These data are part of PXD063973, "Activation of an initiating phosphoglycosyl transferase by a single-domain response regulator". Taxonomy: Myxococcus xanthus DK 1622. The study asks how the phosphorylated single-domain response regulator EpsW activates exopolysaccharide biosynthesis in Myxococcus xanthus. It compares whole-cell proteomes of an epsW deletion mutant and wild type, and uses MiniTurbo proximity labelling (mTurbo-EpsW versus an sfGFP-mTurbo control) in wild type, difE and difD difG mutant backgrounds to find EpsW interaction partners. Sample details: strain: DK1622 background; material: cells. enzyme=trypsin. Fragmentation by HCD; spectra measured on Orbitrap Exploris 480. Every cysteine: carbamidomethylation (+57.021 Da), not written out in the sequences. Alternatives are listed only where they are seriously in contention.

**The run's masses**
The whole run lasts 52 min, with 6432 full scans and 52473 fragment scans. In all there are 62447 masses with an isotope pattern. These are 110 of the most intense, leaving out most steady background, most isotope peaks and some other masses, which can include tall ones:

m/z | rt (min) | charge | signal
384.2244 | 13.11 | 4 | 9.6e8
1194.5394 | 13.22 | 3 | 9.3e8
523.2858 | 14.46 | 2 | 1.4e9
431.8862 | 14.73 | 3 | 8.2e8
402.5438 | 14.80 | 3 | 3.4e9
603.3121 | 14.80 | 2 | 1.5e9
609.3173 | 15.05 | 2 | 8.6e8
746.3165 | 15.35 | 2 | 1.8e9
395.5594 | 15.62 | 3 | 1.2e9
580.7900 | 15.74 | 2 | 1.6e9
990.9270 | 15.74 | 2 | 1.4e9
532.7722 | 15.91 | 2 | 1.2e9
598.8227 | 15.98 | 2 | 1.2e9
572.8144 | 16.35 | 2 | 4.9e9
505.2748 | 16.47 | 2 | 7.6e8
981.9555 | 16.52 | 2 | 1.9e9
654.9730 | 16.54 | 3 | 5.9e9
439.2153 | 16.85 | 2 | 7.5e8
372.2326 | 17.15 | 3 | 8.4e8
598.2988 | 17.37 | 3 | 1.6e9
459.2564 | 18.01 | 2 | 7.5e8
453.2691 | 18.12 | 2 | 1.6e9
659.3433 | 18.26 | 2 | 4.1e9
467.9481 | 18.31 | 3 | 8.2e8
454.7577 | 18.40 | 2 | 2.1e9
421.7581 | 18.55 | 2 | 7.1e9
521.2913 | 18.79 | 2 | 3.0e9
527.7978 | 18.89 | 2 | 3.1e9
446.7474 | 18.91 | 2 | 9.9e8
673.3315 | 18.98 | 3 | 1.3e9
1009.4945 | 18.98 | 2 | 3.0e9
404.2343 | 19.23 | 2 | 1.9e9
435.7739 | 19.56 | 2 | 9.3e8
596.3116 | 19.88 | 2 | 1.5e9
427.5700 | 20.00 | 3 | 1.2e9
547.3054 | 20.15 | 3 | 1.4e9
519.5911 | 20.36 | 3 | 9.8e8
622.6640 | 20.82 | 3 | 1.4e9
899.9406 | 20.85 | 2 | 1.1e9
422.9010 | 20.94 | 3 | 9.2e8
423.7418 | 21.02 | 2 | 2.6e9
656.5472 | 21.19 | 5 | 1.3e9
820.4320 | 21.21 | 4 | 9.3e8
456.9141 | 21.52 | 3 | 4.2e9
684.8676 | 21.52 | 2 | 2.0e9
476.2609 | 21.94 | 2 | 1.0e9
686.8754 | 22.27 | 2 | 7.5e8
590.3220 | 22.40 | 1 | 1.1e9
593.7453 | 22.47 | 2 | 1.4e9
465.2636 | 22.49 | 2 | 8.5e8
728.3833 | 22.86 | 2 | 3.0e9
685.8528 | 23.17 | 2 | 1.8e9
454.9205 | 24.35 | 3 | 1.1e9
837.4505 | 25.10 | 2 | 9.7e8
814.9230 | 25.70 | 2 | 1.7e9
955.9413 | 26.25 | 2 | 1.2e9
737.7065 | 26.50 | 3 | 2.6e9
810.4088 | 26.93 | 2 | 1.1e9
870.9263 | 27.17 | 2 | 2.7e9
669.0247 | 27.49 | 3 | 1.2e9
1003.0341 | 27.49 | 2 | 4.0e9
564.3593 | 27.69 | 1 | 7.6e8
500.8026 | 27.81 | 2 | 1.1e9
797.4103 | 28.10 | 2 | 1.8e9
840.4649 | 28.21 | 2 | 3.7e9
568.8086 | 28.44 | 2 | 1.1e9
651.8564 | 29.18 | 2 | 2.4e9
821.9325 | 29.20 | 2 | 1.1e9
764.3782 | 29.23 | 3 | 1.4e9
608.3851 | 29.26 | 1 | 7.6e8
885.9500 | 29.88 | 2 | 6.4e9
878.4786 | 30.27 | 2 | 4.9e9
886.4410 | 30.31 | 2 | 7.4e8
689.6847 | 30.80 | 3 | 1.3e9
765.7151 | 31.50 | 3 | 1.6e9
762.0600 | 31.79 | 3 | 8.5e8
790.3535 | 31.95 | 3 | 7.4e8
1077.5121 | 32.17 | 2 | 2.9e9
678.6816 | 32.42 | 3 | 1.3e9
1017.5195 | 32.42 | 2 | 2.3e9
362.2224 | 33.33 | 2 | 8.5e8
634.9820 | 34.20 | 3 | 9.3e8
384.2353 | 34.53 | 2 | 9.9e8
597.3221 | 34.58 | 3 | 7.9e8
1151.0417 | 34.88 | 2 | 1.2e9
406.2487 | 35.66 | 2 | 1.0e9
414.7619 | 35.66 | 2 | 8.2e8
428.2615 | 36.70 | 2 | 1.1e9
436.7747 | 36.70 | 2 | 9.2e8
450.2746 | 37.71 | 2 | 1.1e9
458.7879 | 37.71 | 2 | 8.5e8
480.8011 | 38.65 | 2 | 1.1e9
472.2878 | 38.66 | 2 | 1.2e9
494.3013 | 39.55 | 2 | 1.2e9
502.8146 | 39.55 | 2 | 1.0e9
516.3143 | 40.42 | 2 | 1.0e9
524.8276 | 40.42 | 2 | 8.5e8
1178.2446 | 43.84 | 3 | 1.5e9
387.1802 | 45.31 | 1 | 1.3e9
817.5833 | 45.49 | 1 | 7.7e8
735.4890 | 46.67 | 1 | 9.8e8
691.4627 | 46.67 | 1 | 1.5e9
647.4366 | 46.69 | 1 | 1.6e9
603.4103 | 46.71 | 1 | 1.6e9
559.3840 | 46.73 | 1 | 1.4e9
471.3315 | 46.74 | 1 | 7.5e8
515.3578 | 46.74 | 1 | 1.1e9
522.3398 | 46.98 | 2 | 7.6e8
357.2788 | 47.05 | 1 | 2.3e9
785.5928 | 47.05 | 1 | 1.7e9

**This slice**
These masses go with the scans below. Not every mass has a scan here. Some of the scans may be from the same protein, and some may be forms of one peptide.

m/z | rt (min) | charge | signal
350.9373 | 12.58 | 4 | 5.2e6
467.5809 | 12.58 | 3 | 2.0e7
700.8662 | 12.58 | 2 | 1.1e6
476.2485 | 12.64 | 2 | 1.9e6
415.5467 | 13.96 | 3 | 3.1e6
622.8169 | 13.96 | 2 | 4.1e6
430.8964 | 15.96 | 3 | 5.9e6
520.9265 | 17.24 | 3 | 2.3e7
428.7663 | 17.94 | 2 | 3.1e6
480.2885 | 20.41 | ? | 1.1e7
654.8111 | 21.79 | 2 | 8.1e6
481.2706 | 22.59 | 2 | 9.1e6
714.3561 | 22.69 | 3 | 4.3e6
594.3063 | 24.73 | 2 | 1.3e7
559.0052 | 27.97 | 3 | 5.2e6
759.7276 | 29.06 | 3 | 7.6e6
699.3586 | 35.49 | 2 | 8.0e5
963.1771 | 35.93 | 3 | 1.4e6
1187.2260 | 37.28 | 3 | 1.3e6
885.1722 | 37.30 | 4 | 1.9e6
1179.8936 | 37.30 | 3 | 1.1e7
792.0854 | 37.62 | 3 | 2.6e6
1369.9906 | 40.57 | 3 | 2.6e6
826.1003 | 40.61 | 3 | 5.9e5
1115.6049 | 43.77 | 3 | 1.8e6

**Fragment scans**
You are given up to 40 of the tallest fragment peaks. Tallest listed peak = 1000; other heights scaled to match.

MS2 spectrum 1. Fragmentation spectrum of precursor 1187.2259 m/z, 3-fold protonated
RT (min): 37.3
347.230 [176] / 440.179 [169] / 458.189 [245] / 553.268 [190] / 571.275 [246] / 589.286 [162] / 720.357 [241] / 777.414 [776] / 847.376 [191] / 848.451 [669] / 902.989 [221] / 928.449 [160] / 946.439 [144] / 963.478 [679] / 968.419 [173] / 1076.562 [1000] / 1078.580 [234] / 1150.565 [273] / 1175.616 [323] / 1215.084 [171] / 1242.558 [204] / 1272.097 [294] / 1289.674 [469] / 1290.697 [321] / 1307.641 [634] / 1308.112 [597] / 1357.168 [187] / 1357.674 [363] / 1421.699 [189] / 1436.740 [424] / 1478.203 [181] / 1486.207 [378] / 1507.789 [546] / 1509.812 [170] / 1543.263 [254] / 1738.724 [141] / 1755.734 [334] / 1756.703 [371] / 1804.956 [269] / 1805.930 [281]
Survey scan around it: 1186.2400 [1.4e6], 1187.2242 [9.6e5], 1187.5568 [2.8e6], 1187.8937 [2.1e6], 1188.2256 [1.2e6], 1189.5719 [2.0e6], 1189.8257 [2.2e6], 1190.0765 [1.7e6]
Labelled peaks: 347.230 is y3 +TVK; 777.414 is y7; 848.451 is y8 +A; 963.478 is y9 +D; 1076.562 is y10 +L; 1175.616 is y11 +V; 1289.674 is y12 +N; 1436.740 is y13 +F; 1507.789 is y14 +A; 1804.956 is y17 +PTV; 902.989 is y17++; 1150.565 is y22++; 1215.084 is y23++ +E; 1272.097 is y24++ +N; 1307.641 is y25++ +A; 1357.168 is y26++ +V; 1421.699 is y27++ +E; 1486.207 is y28++ +E; 589.286 is b6; 847.376 is b8 +EE; 946.439 is b9 +V; 1755.734 is b17; 458.189 is b5-H2O; 571.275 is b6-H2O; 1242.558 is b12-H2O; 1738.724 is b17-NH3; 1357.674 is y26++ M+1
Proposed sequence: EASSTIEEVANEGGEETPTVAFNVLDAPEGFTVK plus a sodium ion in place of a proton (+21.982 Da), site not determined (confidence 0.90)
Protein: Lipoprotein (MXAN_6660, Q1CXU6)

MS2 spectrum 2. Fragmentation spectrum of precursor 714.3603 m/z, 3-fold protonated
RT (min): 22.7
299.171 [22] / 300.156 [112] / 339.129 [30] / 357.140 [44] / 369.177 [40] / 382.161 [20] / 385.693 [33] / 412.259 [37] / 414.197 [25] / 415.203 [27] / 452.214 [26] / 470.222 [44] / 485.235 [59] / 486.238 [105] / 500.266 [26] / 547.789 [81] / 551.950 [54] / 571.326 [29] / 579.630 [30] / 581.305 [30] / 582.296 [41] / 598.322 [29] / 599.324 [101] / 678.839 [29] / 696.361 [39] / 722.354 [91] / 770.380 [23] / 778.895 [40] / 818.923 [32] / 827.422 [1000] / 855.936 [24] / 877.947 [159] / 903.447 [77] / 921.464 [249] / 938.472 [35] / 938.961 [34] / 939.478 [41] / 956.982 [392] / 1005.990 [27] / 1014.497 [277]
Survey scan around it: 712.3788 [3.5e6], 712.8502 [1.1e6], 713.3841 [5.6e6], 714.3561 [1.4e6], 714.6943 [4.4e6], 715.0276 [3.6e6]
Labelled peaks: 770.380 is y7; 385.693 is y7++; 938.472 is y9 +PA; 547.789 is y10++ +R; 678.839 is y12++ +FD; 722.354 is y13++ +S; 778.895 is y14++ +L; 827.422 is y15++ +P; 877.947 is y16++ +T; 921.464 is y17++ +S; 956.982 is y18++ +A; 1014.497 is y19++ +D; 300.156 is b3 +IDA; 818.923 is b16++; 1005.990 is y19-NH3++; 369.177 is b4-H2O; 470.222 is b5-H2O; 939.478 is y9 M+1
Proposed sequence: IDASTPLSFDRPAPPANTDR (confidence 0.99)
Protein: Lipoprotein (MXAN_2722, Q1D8T4)

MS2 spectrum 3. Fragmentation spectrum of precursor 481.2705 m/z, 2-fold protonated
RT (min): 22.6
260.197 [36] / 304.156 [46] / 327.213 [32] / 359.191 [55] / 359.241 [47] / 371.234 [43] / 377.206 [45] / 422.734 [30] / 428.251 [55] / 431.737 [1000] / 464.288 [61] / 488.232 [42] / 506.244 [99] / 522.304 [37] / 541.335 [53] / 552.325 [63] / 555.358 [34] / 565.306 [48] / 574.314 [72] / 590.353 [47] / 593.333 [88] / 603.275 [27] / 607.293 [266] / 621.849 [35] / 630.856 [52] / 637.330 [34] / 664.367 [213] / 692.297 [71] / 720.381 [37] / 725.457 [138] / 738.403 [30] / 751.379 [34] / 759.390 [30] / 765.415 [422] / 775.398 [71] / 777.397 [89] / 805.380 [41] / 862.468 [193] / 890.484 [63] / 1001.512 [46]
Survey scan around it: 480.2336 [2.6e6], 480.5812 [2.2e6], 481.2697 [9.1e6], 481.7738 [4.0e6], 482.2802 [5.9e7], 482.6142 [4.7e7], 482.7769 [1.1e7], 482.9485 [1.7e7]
Labelled peaks: 260.197 is y2 +LK; 464.288 is y4 +GF; 593.333 is y5 +E; 664.367 is y6 +A; 765.415 is y7 +T; 862.468 is y8 +P; 431.737 is y8++; 422.734 is y8-H2O++; 603.275 is int(PTAEGF)
Proposed sequence: VPTAEGFLK (confidence 0.99)
Protein: Amidohydrolase family protein (MXAN_0094, Q1DG46)
Probably co-isolated: GVHVVTVNDYLAR (3+), giving 359.241 is y3; 522.304 is y4; 637.330 is y5; 751.379 is y6

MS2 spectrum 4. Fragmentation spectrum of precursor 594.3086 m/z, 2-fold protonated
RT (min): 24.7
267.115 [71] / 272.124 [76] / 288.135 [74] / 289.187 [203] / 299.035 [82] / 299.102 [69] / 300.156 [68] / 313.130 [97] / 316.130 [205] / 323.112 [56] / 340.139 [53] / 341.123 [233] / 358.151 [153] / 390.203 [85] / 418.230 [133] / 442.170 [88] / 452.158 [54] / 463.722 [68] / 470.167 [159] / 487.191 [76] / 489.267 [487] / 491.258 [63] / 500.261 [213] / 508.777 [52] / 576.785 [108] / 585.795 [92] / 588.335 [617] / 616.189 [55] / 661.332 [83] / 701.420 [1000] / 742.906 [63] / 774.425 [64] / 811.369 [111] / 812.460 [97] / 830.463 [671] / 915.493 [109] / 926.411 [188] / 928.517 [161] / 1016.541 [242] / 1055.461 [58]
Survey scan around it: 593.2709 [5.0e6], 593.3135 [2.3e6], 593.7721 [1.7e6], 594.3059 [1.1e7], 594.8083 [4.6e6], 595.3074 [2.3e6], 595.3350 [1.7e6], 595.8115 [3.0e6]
Labelled peaks: 289.187 is y3 +AAK; 418.230 is y4 +E; 489.267 is y5 +A; 588.335 is y6 +V; 701.420 is y7 +L; 830.463 is y8 +E; 1016.541 is y9 +W; 508.777 is y9++; 358.151 is b3 +GNW; 487.191 is b4 +E; 500.261 is y9-NH3++; 340.139 is b3-H2O; 341.123 is b3-NH3; 470.167 is b4-NH3; 585.795 is precursor-NH3++; 272.124 is int(AEA); 288.135 is int(WE-CO); 300.156 is int(VAE); 316.130 is int(WE)
Proposed sequence: GNWELVAEAAK (confidence 0.99)
Protein: 3-keto-5-aminohexanoate cleavage protein (MXAN_4384, Q1D466)

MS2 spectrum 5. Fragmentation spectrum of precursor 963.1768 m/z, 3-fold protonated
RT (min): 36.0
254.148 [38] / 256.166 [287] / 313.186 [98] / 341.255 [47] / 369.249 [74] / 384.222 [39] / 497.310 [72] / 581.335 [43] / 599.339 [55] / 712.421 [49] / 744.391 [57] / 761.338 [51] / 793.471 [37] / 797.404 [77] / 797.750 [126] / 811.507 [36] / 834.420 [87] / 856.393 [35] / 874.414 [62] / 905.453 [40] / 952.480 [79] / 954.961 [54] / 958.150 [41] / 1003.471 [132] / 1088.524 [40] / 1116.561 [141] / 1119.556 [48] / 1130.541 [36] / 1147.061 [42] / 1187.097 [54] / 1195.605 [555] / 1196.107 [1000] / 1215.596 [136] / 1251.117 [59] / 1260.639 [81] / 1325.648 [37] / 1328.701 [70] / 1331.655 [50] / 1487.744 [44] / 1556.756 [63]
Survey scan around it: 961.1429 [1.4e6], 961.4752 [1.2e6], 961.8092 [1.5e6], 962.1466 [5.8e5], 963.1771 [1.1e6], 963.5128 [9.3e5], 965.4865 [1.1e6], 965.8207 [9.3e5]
Labelled peaks: 1331.655 is y12; 1195.605 is y22++; 256.166 is b3 +ALA; 369.249 is b4 +L; 497.310 is b5 +Q; 1187.097 is y22-NH3++; 1251.117 is y23-NH3++; 341.255 is a4; 313.186 is int(ALQ); 1196.107 is y22++ M+1
Proposed sequence: ALALQPGNAQTLTYLGMALQGDKQLDR isolated at M+1 (confidence 0.60); alternatively other (confidence 0.40)
Protein: Tetratricopeptide repeat protein (MXAN_5499, Q1D131), if the peptide is right

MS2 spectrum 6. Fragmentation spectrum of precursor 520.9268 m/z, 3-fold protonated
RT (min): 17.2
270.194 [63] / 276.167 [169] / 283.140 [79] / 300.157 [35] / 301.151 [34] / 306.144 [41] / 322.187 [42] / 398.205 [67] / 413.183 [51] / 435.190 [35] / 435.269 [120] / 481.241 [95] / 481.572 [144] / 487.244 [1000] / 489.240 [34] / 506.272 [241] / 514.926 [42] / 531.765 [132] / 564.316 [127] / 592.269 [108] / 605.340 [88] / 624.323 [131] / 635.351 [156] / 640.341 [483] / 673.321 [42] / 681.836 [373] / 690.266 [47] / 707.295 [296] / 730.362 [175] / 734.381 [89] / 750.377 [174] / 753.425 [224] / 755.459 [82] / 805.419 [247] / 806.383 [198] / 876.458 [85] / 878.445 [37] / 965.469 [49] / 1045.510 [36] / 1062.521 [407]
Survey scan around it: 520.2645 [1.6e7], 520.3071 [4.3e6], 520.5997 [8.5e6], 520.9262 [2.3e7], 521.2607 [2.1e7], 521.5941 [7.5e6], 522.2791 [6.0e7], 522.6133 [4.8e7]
Labelled peaks: 322.187 is y2 +FR; 435.269 is y3 +L; 564.316 is y4 +E; 635.351 is y5 +A; 750.377 is y6 +D; 878.445 is y7 +Q; 965.469 is y8 +S; 1062.521 is y9 +P; 531.765 is y9++; 624.323 is y11++ +GK; 681.836 is y12++ +D; 730.362 is y13++ +P; 487.244 is y13+++; 673.321 is y12-NH3++; 481.241 is b5-H2O; 514.926 is precursor-H2O+++; 301.151 is int(DGK); 398.205 is int(PDGK)
Proposed sequence: TPDGKPSQDAELFR (confidence 0.99)
Protein: 3-keto-5-aminohexanoate cleavage protein (MXAN_4384, Q1D466)

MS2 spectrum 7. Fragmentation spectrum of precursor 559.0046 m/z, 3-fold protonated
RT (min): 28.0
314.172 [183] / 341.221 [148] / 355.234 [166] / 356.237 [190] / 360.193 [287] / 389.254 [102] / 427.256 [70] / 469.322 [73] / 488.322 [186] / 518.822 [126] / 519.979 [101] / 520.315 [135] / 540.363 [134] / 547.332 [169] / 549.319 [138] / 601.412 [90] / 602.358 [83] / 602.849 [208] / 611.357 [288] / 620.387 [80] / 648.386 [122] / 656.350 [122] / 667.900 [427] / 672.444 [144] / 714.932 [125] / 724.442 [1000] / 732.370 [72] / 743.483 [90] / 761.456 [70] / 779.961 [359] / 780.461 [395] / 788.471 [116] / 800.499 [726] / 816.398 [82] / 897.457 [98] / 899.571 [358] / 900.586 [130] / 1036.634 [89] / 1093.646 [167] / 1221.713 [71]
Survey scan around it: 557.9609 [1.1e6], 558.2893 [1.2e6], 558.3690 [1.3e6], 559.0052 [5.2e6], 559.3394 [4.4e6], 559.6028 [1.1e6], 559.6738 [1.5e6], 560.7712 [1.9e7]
Labelled peaks: 389.254 is y3 +TLR; 488.322 is y4 +V; 601.412 is y5 +I; 672.444 is y6 +A; 743.483 is y7 +A; 800.499 is y8 +G; 899.571 is y9 +V; 1036.634 is y10 +H; 518.822 is y10++; 1093.646 is y11 +G; 547.332 is y11++; 1221.713 is y12 +Q; 611.357 is y12++; 667.900 is y13++ +L; 724.442 is y14++ +L; 788.471 is y15++ +Q; 341.221 is b3 +VQL; 602.358 is y12-H2O++; 602.849 is y12-NH3++; 779.961 is y15-NH3++; 355.234 is int(QLL); 780.461 is y15-NH3++ M+1
Proposed sequence: VQLLQGHVGAAIVTLR (confidence 0.99)
Protein: Tetratricopeptide repeat protein (MXAN_5499, Q1D131)

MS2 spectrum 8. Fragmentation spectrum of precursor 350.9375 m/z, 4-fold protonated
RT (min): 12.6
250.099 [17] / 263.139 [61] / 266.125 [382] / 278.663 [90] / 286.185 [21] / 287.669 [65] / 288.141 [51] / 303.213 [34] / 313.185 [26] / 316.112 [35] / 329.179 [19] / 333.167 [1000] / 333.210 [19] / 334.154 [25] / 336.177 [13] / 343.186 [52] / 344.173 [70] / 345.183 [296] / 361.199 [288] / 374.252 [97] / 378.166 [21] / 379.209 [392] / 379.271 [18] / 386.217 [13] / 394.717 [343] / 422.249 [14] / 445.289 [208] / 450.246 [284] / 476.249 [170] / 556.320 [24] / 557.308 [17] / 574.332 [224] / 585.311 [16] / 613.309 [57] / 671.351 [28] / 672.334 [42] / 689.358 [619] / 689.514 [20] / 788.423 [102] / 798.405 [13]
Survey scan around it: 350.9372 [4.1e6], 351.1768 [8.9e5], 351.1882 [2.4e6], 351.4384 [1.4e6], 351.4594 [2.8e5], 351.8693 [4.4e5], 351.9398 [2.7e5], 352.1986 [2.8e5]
Labelled peaks: 303.213 is y2 +KR; 374.252 is y3 +A; 445.289 is y4 +A; 574.332 is y5 +E; 287.669 is y5++; 689.358 is y6 +D; 345.183 is y6++; 788.423 is y7 +V; 394.717 is y7++; 476.249 is y8++ +Y; 266.125 is b2 +HQ; 379.209 is b3 +L; 450.246 is b4 +A; 613.309 is b5 +Y; 286.185 is y2-NH3; 556.320 is y5-H2O; 557.308 is y5-NH3; 278.663 is y5-H2O++; 671.351 is y6-H2O; 672.334 is y6-NH3; 336.177 is y6-H2O++; 361.199 is b3-H2O; 422.249 is a4; 585.311 is a5; 263.139 is int(YV); 313.185 is int(QLA); 316.112 is int(DEA); 378.166 is int(YVD)
Proposed sequence: HQLAYVDEAAKR (confidence 0.99)
Protein: 3-keto-5-aminohexanoate cleavage protein (MXAN_4384, Q1D466)

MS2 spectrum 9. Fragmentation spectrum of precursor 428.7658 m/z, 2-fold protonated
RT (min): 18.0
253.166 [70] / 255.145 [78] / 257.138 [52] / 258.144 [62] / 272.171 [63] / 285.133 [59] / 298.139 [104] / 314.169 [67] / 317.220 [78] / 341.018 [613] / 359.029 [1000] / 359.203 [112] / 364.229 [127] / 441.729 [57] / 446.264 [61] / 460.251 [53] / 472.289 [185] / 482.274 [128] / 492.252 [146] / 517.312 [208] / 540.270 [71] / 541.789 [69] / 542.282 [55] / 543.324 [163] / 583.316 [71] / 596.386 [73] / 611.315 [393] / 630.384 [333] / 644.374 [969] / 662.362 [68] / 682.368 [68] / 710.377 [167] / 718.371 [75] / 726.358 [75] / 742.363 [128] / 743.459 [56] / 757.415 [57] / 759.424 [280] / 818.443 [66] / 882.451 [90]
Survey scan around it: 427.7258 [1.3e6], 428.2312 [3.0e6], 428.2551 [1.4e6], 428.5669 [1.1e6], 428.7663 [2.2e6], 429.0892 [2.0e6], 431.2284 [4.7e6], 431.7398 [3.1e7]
Labelled peaks: 272.171 is y2 +PR; 359.203 is y3 +S; 472.289 is y4 +L; 543.324 is y5 +A; 644.374 is y6 +T; 255.145 is y2-NH3
Proposed sequence: LVTALSPR (confidence 0.99)
Protein: Tetratricopeptide repeat protein (MXAN_5499, Q1D131)

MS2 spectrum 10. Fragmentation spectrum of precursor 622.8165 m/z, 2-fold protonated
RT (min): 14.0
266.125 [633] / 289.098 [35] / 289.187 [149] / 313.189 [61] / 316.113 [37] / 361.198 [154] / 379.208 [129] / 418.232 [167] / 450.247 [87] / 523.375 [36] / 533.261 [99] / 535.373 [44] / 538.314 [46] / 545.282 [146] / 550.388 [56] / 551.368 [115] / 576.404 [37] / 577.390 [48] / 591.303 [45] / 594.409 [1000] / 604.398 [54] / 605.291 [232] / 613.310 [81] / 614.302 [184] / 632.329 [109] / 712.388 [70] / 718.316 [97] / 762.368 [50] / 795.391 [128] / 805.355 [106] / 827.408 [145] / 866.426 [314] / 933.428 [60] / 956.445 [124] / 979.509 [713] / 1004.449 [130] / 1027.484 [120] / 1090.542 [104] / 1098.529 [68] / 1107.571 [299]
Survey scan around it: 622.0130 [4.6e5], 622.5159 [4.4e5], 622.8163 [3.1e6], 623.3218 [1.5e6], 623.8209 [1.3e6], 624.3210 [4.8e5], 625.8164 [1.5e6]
Against scan 8, the neutral mass is about 156.10 Da lighter. Recurring here: that scan's b2, b3, b4 and b5. Shifted by that mass: that scan's y4 to 289.187 (y3 here), y5 to 418.232 (y4 here), y6 to 533.261 (y5 here), y7 to 632.329 (y6 here).
Labelled peaks: 289.187 is y3 +AAK; 418.232 is y4 +E; 533.261 is y5 +D; 632.329 is y6 +V; 795.391 is y7 +Y; 866.426 is y8 +A; 979.509 is y9 +L; 1107.571 is y10 +Q; 266.125 is b2 +HQ; 379.208 is b3 +L; 450.247 is b4 +A; 613.310 is b5 +Y; 712.388 is b6 +V; 827.408 is b7 +D; 956.445 is b8 +E; 1027.484 is b9 +A; 1098.529 is b10 +A; 1090.542 is y10-NH3; 545.282 is y10-H2O++; 361.198 is b3-H2O; 614.302 is precursor-NH3++; 313.189 is int(QLA); 316.113 is int(DEA)
Proposed sequence: HQLAYVDEAAK (confidence 0.99)
Protein: 3-keto-5-aminohexanoate cleavage protein (MXAN_4384, Q1D466)

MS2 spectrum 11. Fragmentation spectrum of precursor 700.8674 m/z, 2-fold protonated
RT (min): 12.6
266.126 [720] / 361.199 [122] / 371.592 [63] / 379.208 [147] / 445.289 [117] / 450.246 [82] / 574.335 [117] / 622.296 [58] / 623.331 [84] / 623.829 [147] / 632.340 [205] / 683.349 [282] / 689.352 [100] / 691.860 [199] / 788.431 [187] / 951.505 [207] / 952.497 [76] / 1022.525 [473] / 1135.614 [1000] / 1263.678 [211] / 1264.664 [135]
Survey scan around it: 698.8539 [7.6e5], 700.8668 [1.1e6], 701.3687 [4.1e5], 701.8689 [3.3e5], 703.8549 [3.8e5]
The same neutral mass as scan 8, at another charge and at about the same time. Shared peaks include scan 8's b2, b3, b4, y4, y5, y6 and y7.
Labelled peaks: 445.289 is y4; 574.335 is y5 +E; 689.352 is y6 +D; 788.431 is y7 +V; 951.505 is y8 +Y; 1022.525 is y9 +A; 1135.614 is y10 +L; 1263.678 is y11 +Q; 632.340 is y11++; 266.126 is b2 +HQ; 379.208 is b3 +L; 450.246 is b4 +A; 623.331 is y11-H2O++; 623.829 is y11-NH3++; 361.199 is b3-H2O; 691.860 is precursor-H2O++
Proposed sequence: HQLAYVDEAAKR (confidence 0.99)
Protein: 3-keto-5-aminohexanoate cleavage protein (MXAN_4384, Q1D466)

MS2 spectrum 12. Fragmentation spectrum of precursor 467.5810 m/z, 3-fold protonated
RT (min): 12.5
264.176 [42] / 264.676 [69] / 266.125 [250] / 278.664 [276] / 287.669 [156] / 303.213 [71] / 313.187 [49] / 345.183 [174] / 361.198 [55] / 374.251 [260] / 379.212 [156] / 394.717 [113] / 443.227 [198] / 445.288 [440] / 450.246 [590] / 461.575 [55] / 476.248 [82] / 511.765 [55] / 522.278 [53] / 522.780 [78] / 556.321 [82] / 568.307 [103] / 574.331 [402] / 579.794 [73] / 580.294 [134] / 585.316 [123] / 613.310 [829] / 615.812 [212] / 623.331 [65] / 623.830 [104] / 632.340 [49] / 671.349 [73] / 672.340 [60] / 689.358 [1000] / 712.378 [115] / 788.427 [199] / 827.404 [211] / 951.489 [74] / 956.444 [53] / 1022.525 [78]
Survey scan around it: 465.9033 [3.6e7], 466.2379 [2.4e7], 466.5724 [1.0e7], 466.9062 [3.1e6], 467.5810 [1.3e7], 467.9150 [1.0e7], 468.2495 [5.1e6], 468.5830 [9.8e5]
Same neutral mass as scan 8, at another charge and at about the same time. Recurring here: that scan's y4, y5, y5++, y6, y6++, y7, y7++ and y8++.
Labelled peaks: 303.213 is y2 +KR; 374.251 is y3 +A; 445.288 is y4 +A; 574.331 is y5 +E; 287.669 is y5++; 689.358 is y6 +D; 345.183 is y6++; 788.427 is y7 +V; 394.717 is y7++; 951.489 is y8 +Y; 476.248 is y8++; 1022.525 is y9 +A; 511.765 is y9++; 568.307 is y10++ +L; 632.340 is y11++ +Q; 266.125 is b2 +HQ; 379.212 is b3 +L; 450.246 is b4 +A; 613.310 is b5 +Y; 712.378 is b6 +V; 827.404 is b7 +D; 956.444 is b8 +E; 556.321 is y5-H2O; 278.664 is y5-H2O++; 671.349 is y6-H2O; 623.331 is y11-H2O++; 623.830 is y11-NH3++; 361.198 is b3-H2O; 585.316 is a5; 461.575 is precursor-H2O+++; 313.187 is int(QLA)
Proposed sequence: HQLAYVDEAAKR (confidence 0.99)
Protein: 3-keto-5-aminohexanoate cleavage protein (MXAN_4384, Q1D466)

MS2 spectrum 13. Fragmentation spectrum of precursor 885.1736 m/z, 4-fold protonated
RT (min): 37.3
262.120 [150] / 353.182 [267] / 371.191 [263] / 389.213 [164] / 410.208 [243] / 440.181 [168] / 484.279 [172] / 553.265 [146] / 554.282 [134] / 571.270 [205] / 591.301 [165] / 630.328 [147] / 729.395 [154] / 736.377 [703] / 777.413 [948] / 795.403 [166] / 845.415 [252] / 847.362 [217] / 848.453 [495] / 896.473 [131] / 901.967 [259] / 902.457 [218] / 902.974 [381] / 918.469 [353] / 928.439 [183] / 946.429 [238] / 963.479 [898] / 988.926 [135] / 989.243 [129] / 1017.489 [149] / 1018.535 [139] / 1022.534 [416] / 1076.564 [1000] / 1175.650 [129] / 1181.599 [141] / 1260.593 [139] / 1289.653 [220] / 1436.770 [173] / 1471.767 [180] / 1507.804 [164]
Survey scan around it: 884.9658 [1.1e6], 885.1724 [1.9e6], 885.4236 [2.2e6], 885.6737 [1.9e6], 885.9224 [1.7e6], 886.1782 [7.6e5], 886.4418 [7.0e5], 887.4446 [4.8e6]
Relative to scan 1, this peptide measures about 21.99 Da lighter. The peaks in common include that scan's y7, y8, y9, y10, y12, y13, y14 and y17++.
Labelled peaks: 777.413 is y7; 389.213 is y7++; 848.453 is y8 +A; 963.479 is y9 +D; 1076.564 is y10 +L; 1175.650 is y11 +V; 1289.653 is y12 +N; 1436.770 is y13 +F; 1507.804 is y14 +A; 902.974 is y17++ +PTV; 847.362 is b8; 946.429 is b9 +V; 1017.489 is b10 +A; 795.403 is y15-NH3++; 571.270 is b6-H2O; 928.439 is b9-H2O; 262.120 is int(FN); 630.328 is int(PTVAFN)
Proposed sequence: EASSTIEEVANEGGEETPTVAFNVLDAPEGFTVK (confidence 0.90)
Protein: Lipoprotein (MXAN_6660, Q1CXU6)

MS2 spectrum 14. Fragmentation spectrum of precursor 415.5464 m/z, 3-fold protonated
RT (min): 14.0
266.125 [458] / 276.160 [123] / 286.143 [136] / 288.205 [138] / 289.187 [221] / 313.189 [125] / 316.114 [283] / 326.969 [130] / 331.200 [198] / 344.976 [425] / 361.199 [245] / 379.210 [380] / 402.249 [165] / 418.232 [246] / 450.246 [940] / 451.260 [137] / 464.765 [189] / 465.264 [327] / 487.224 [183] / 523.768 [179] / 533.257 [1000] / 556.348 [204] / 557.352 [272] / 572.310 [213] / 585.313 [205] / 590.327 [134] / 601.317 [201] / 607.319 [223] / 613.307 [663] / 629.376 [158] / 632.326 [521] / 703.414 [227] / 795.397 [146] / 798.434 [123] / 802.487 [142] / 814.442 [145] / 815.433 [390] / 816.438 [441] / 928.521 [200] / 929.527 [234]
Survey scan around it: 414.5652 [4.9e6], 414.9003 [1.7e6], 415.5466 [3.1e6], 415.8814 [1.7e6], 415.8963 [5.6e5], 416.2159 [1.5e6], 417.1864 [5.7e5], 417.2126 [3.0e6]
The same neutral mass as scan 10, in a different charge state and at about the same time. Recurring here: scan 10's b2, b3, b4, b5, y3, y4, y5 and y6.
Labelled peaks: 289.187 is y3 +AAK; 418.232 is y4 +E; 533.257 is y5 +D; 632.326 is y6 +V; 266.125 is b2 +HQ; 379.210 is b3 +L; 450.246 is b4 +A; 613.307 is b5 +Y; 361.199 is b3-H2O; 585.313 is a5; 313.189 is int(QLA); 316.114 is int(DEA)
Proposed sequence: HQLAYVDEAAK (confidence 0.99)
Protein: 3-keto-5-aminohexanoate cleavage protein (MXAN_4384, Q1D466)

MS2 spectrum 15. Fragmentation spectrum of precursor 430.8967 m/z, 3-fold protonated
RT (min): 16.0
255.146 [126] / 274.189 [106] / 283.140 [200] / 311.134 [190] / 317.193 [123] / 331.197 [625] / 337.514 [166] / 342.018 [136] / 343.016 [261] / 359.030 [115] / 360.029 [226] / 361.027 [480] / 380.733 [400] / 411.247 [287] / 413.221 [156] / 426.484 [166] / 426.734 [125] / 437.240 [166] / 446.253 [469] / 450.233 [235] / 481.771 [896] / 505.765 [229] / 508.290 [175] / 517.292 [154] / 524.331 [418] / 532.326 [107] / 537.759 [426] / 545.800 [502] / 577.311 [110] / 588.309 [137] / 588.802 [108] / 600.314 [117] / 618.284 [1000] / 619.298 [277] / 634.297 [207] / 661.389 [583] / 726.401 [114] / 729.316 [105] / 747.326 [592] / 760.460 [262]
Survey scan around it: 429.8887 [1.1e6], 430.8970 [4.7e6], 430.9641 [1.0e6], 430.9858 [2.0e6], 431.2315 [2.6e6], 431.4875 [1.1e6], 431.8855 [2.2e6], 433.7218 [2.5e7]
Labelled peaks: 274.189 is y2 +VR; 411.247 is y3 +H; 524.331 is y4 +L; 661.389 is y5 +H; 331.197 is y5++; 760.460 is y6 +V; 380.733 is y6++; 446.253 is y7++ +M; 481.771 is y8++ +A; 517.292 is y9++ +A; 545.800 is y10++ +G; 311.134 is b4-H2O
Proposed sequence: EAGAAMVHLHVR (confidence 0.99)
Protein: 3-keto-5-aminohexanoate cleavage protein (MXAN_4384, Q1D466)

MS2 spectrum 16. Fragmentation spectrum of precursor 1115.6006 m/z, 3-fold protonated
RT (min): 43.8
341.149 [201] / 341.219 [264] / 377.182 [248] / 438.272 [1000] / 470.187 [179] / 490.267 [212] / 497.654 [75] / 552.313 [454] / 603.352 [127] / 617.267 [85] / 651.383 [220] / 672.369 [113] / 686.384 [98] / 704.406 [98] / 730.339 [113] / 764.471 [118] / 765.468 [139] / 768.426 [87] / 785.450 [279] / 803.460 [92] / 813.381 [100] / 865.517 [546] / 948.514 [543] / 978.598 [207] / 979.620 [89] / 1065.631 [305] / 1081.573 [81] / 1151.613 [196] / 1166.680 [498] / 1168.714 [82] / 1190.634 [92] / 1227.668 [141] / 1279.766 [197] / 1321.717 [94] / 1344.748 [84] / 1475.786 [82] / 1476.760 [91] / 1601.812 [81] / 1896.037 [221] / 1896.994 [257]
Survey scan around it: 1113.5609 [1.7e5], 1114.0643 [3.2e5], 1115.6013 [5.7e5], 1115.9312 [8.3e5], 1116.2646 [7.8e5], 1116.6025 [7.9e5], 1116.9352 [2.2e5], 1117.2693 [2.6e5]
Labelled peaks: 341.219 is y3 +PPK; 438.272 is y4 +P; 552.313 is y5 +N; 651.383 is y6 +V; 764.471 is y7 +L; 865.517 is y8 +T; 978.598 is y9 +L; 1065.631 is y10 +S; 1166.680 is y11 +T; 1279.766 is y12 +L; 948.514 is y18++; 377.182 is b3 +VYN; 490.267 is b4 +L; 603.352 is b5 +I; 704.406 is b6 +T; 803.460 is b7 +V; 1151.613 is b10 +YNA; 1321.717 is b12 +GI; 686.384 is b6-H2O; 785.450 is b7-H2O; 341.149 is int(PGAD); 470.187 is int(PGADE)
Proposed sequence: VYNLITVYNAGIGAPGADEFLTSLTLVNPPPK (confidence 0.99)
Protein: Lipoprotein (MXAN_6660, Q1CXU6)

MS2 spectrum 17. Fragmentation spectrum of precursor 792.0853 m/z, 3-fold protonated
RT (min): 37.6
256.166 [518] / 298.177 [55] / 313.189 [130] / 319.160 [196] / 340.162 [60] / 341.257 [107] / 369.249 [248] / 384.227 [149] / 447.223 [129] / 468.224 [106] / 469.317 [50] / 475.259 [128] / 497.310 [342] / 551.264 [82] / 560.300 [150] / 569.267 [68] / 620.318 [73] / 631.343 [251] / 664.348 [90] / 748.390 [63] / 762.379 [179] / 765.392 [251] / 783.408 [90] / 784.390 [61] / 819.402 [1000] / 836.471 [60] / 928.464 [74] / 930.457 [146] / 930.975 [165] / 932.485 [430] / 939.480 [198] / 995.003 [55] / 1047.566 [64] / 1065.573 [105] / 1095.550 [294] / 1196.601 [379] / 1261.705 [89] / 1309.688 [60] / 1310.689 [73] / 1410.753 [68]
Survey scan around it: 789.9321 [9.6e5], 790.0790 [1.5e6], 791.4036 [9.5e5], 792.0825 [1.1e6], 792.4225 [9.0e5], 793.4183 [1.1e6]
Labelled peaks: 319.160 is y3 +GDK; 447.223 is y4 +Q; 560.300 is y5 +L; 631.343 is y6 +A; 762.379 is y7 +M; 819.402 is y8 +G; 932.485 is y9 +L; 1095.550 is y10 +Y; 1196.601 is y11 +T; 1309.688 is y12 +L; 1410.753 is y13 +T; 939.480 is y18++; 256.166 is b3 +ALA; 369.249 is b4 +L; 497.310 is b5 +Q; 836.471 is b9; 1065.573 is b11 +QT; 930.457 is y18-H2O++; 930.975 is y18-NH3++; 995.003 is y19-NH3++; 748.390 is b8-NH3; 1047.566 is b11-H2O; 1261.705 is b13-H2O; 341.257 is a4; 469.317 is a5; 313.189 is int(ALQ); 340.162 is int(PGNA); 468.224 is int(PGNAQ); 569.267 is int(PGNAQT); 1310.689 is y12 M+1
Proposed sequence: ALALQPGNAQTLTYLGMALQGDK (confidence 0.99)
Protein: Tetratricopeptide repeat protein (MXAN_5499, Q1D131)

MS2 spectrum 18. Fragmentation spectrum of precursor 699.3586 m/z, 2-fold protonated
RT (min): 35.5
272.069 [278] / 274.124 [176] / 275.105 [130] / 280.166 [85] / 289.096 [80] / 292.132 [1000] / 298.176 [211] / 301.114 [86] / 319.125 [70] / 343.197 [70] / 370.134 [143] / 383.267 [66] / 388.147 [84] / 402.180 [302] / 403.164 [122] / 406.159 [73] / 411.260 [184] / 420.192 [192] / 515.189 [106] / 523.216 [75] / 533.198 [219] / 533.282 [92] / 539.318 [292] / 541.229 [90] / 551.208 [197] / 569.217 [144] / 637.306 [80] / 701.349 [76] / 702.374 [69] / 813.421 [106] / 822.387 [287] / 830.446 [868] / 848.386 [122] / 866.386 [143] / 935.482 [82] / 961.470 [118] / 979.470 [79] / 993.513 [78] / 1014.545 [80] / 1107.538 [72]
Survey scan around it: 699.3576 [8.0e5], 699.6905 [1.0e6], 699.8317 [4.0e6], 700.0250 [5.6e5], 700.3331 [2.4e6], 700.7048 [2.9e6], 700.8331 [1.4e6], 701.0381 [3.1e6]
Labelled peaks: no assignments
Proposed sequence: unknown

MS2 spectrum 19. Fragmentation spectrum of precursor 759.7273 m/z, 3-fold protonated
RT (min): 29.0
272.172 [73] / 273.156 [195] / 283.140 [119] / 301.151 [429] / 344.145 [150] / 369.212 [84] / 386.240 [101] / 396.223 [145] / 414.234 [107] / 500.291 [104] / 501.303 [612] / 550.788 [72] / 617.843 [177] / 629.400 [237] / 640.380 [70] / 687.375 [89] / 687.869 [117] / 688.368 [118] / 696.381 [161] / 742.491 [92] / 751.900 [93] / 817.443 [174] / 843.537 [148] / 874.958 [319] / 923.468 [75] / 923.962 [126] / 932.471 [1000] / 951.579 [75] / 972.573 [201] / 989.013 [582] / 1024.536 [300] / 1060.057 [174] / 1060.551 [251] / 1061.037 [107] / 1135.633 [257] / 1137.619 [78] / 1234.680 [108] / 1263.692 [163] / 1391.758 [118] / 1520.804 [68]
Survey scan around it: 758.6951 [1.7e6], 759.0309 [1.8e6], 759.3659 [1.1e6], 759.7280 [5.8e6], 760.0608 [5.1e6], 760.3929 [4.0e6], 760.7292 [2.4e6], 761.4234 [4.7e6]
Labelled peaks: 501.303 is y5; 629.400 is y6 +K; 742.491 is y7 +L; 843.537 is y8 +T; 972.573 is y9 +E; 1135.633 is y10 +Y; 1263.692 is y11 +Q; 1391.758 is y12 +Q; 696.381 is y12++; 1520.804 is y13 +E; 817.443 is y14++ +L; 874.958 is y15++ +D; 932.471 is y16++ +D; 989.013 is y17++ +L; 1024.536 is y18++ +A; 1060.057 is y19++ +A; 301.151 is b4; 414.234 is b5 +L; 386.240 is y4-H2O; 687.375 is y12-H2O++; 687.869 is y12-NH3++; 751.900 is y13-H2O++; 923.468 is y16-H2O++; 923.962 is y16-NH3++; 283.140 is b4-H2O; 396.223 is b5-H2O; 273.156 is a4; 344.145 is int(LDD); 688.368 is y12-NH3++ M+1; 1060.551 is y19++ M+1
Proposed sequence: GTAALDDLEQQYETLKPSGLK (confidence 0.99)
Protein: Amidohydrolase family protein (MXAN_0094, Q1DG46)

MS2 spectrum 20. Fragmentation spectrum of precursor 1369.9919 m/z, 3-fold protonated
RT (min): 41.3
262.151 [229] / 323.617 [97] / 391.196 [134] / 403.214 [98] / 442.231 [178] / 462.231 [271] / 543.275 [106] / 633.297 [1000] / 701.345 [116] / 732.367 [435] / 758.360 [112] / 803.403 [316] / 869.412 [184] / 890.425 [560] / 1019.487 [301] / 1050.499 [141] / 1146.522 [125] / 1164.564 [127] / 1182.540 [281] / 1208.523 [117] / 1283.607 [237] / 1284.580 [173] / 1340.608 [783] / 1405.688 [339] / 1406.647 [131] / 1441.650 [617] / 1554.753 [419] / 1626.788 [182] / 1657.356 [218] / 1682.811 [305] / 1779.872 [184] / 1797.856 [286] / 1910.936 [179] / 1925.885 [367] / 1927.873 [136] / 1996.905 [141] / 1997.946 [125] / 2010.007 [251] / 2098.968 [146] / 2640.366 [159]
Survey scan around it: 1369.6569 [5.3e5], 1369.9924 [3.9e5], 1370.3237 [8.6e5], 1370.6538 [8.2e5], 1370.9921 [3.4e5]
Labelled peaks: no assignments
Proposed sequence: not identified

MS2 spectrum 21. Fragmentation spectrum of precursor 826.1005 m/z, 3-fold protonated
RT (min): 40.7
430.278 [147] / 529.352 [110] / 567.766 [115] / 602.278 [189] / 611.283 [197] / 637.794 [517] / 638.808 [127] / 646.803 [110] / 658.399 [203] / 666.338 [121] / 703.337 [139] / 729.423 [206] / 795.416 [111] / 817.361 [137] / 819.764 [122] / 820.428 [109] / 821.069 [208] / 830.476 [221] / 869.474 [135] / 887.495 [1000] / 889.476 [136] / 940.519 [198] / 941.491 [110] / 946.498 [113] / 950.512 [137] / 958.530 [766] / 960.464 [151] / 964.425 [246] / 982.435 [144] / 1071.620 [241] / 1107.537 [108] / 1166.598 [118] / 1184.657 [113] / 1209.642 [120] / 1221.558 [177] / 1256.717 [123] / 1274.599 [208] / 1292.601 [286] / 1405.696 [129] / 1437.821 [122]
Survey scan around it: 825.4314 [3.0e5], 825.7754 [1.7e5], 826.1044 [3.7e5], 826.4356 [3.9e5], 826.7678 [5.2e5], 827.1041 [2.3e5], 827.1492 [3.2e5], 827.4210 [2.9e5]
Labelled peaks: 430.278 is y4; 529.352 is y5 +V; 658.399 is y6 +E; 729.423 is y7 +A; 830.476 is y8 +T; 887.495 is y9 +G; 958.530 is y10 +A; 1071.620 is y11 +L; 817.361 is b9; 964.425 is b10 +F; 1221.558 is b13 +LGS; 1292.601 is b14 +A; 1405.696 is b15 +L; 869.474 is y9-H2O; 940.519 is y10-H2O; 941.491 is y10-NH3; 1274.599 is b14-H2O; 820.428 is precursor-NH3+++
Proposed sequence: MGGAESGNLFLGSALLAGTAEVGVVR (confidence 0.90)
Protein: Lipoprotein (MXAN_2722, Q1D8T4)

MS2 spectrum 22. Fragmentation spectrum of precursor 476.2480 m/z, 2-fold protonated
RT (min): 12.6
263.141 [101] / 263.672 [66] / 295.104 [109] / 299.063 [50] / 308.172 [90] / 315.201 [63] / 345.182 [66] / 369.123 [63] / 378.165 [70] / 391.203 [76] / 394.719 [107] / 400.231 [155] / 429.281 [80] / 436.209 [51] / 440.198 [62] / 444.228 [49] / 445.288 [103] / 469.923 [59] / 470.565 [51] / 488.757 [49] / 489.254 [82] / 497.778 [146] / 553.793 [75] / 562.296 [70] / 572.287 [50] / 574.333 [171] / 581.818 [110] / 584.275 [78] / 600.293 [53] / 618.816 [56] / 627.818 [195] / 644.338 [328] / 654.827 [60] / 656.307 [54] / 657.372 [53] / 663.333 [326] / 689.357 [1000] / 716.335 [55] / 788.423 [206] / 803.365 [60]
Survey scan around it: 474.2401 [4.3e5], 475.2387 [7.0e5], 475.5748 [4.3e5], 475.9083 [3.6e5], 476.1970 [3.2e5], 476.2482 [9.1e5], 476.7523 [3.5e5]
Compared with scan 11, the neutral mass is about 449.24 Da lighter. Recurring here: that scan's y4, y5, y6 and y7.
Labelled peaks: 445.288 is y4; 574.333 is y5 +E; 689.357 is y6 +D; 345.182 is y6++; 788.423 is y7 +V; 394.719 is y7++; 263.141 is b2 +YV; 378.165 is b3 +D
Proposed sequence: YVDEAAKR (confidence 0.95)
Protein: 3-keto-5-aminohexanoate cleavage protein (MXAN_4384, Q1D466)

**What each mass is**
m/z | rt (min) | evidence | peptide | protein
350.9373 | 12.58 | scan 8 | HQLAYVDEAAKR | 3-keto-5-aminohexanoate cleavage protein (Q1D466)
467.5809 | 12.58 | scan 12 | HQLAYVDEAAKR | 3-keto-5-aminohexanoate cleavage protein (Q1D466)
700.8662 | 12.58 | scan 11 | HQLAYVDEAAKR | 3-keto-5-aminohexanoate cleavage protein (Q1D466)
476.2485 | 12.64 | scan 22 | YVDEAAKR | 3-keto-5-aminohexanoate cleavage protein (Q1D466)
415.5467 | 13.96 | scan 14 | HQLAYVDEAAK | 3-keto-5-aminohexanoate cleavage protein (Q1D466)
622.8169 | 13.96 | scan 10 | HQLAYVDEAAK | 3-keto-5-aminohexanoate cleavage protein (Q1D466)
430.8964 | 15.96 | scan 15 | EAGAAMVHLHVR | 3-keto-5-aminohexanoate cleavage protein (Q1D466)
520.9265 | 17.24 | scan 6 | TPDGKPSQDAELFR | 3-keto-5-aminohexanoate cleavage protein (Q1D466)
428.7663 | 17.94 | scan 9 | LVTALSPR | Tetratricopeptide repeat protein (Q1D131)
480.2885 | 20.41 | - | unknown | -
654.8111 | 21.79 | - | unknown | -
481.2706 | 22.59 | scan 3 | VPTAEGFLK | Amidohydrolase family protein (Q1DG46)
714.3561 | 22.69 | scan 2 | IDASTPLSFDRPAPPANTDR | Lipoprotein (Q1D8T4)
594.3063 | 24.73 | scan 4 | GNWELVAEAAK | 3-keto-5-aminohexanoate cleavage protein (Q1D466)
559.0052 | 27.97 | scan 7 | VQLLQGHVGAAIVTLR | Tetratricopeptide repeat protein (Q1D131)
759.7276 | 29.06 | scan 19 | GTAALDDLEQQYETLKPSGLK | Amidohydrolase family protein (Q1DG46)
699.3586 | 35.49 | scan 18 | unknown | -
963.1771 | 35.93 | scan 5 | ALALQPGNAQTLTYLGMALQGDKQLDR isolated at M+1 (uncertain) | Tetratricopeptide repeat protein (Q1D131), if the peptide is right
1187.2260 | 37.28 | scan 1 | EASSTIEEVANEGGEETPTVAFNVLDAPEGFTVK + a sodium ion in place of a proton (+21.982 Da) (site open) | Lipoprotein (Q1CXU6)
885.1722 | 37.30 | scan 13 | EASSTIEEVANEGGEETPTVAFNVLDAPEGFTVK | Lipoprotein (Q1CXU6)
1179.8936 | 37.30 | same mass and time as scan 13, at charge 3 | EASSTIEEVANEGGEETPTVAFNVLDAPEGFTVK | Lipoprotein (Q1CXU6)
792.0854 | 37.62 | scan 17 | ALALQPGNAQTLTYLGMALQGDK | Tetratricopeptide repeat protein (Q1D131)
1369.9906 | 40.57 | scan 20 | unknown | -
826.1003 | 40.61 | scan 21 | MGGAESGNLFLGSALLAGTAEVGVVR | Lipoprotein (Q1D8T4)
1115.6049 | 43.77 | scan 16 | VYNLITVYNAGIGAPGADEFLTSLTLVNPPPK | Lipoprotein (Q1CXU6)

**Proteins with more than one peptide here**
- Scans 1, 13 and 16: 2 peptides of Lipoprotein (MXAN_6660, Q1CXU6). These scans cover residues 33-66 and 174-205 of its 250 residues.
- Scans 2 and 21: 2 peptides of Lipoprotein (MXAN_2722, Q1D8T4). These scans cover residues 193-212 and 281-306 of its 308 residues.
- Scans 3 and 19: 2 peptides of Amidohydrolase family protein (MXAN_0094, Q1DG46). These scans cover residues 49-57 and 120-140 of its 358 residues.
- Scans 4, 6, 8, 10, 11, 12, 14, 15 and 22: 6 peptides of 3-keto-5-aminohexanoate cleavage protein (MXAN_4384, Q1D466). These scans cover residues 40-65, 210-221 and 243-253 of its 275 residues.
- Scans 7, 9 and 17: 3 peptides of Tetratricopeptide repeat protein (MXAN_5499, Q1D131). These scans cover residues 130-152, 181-196 and 383-390 of its 390 residues. Scan 5 may belong here too.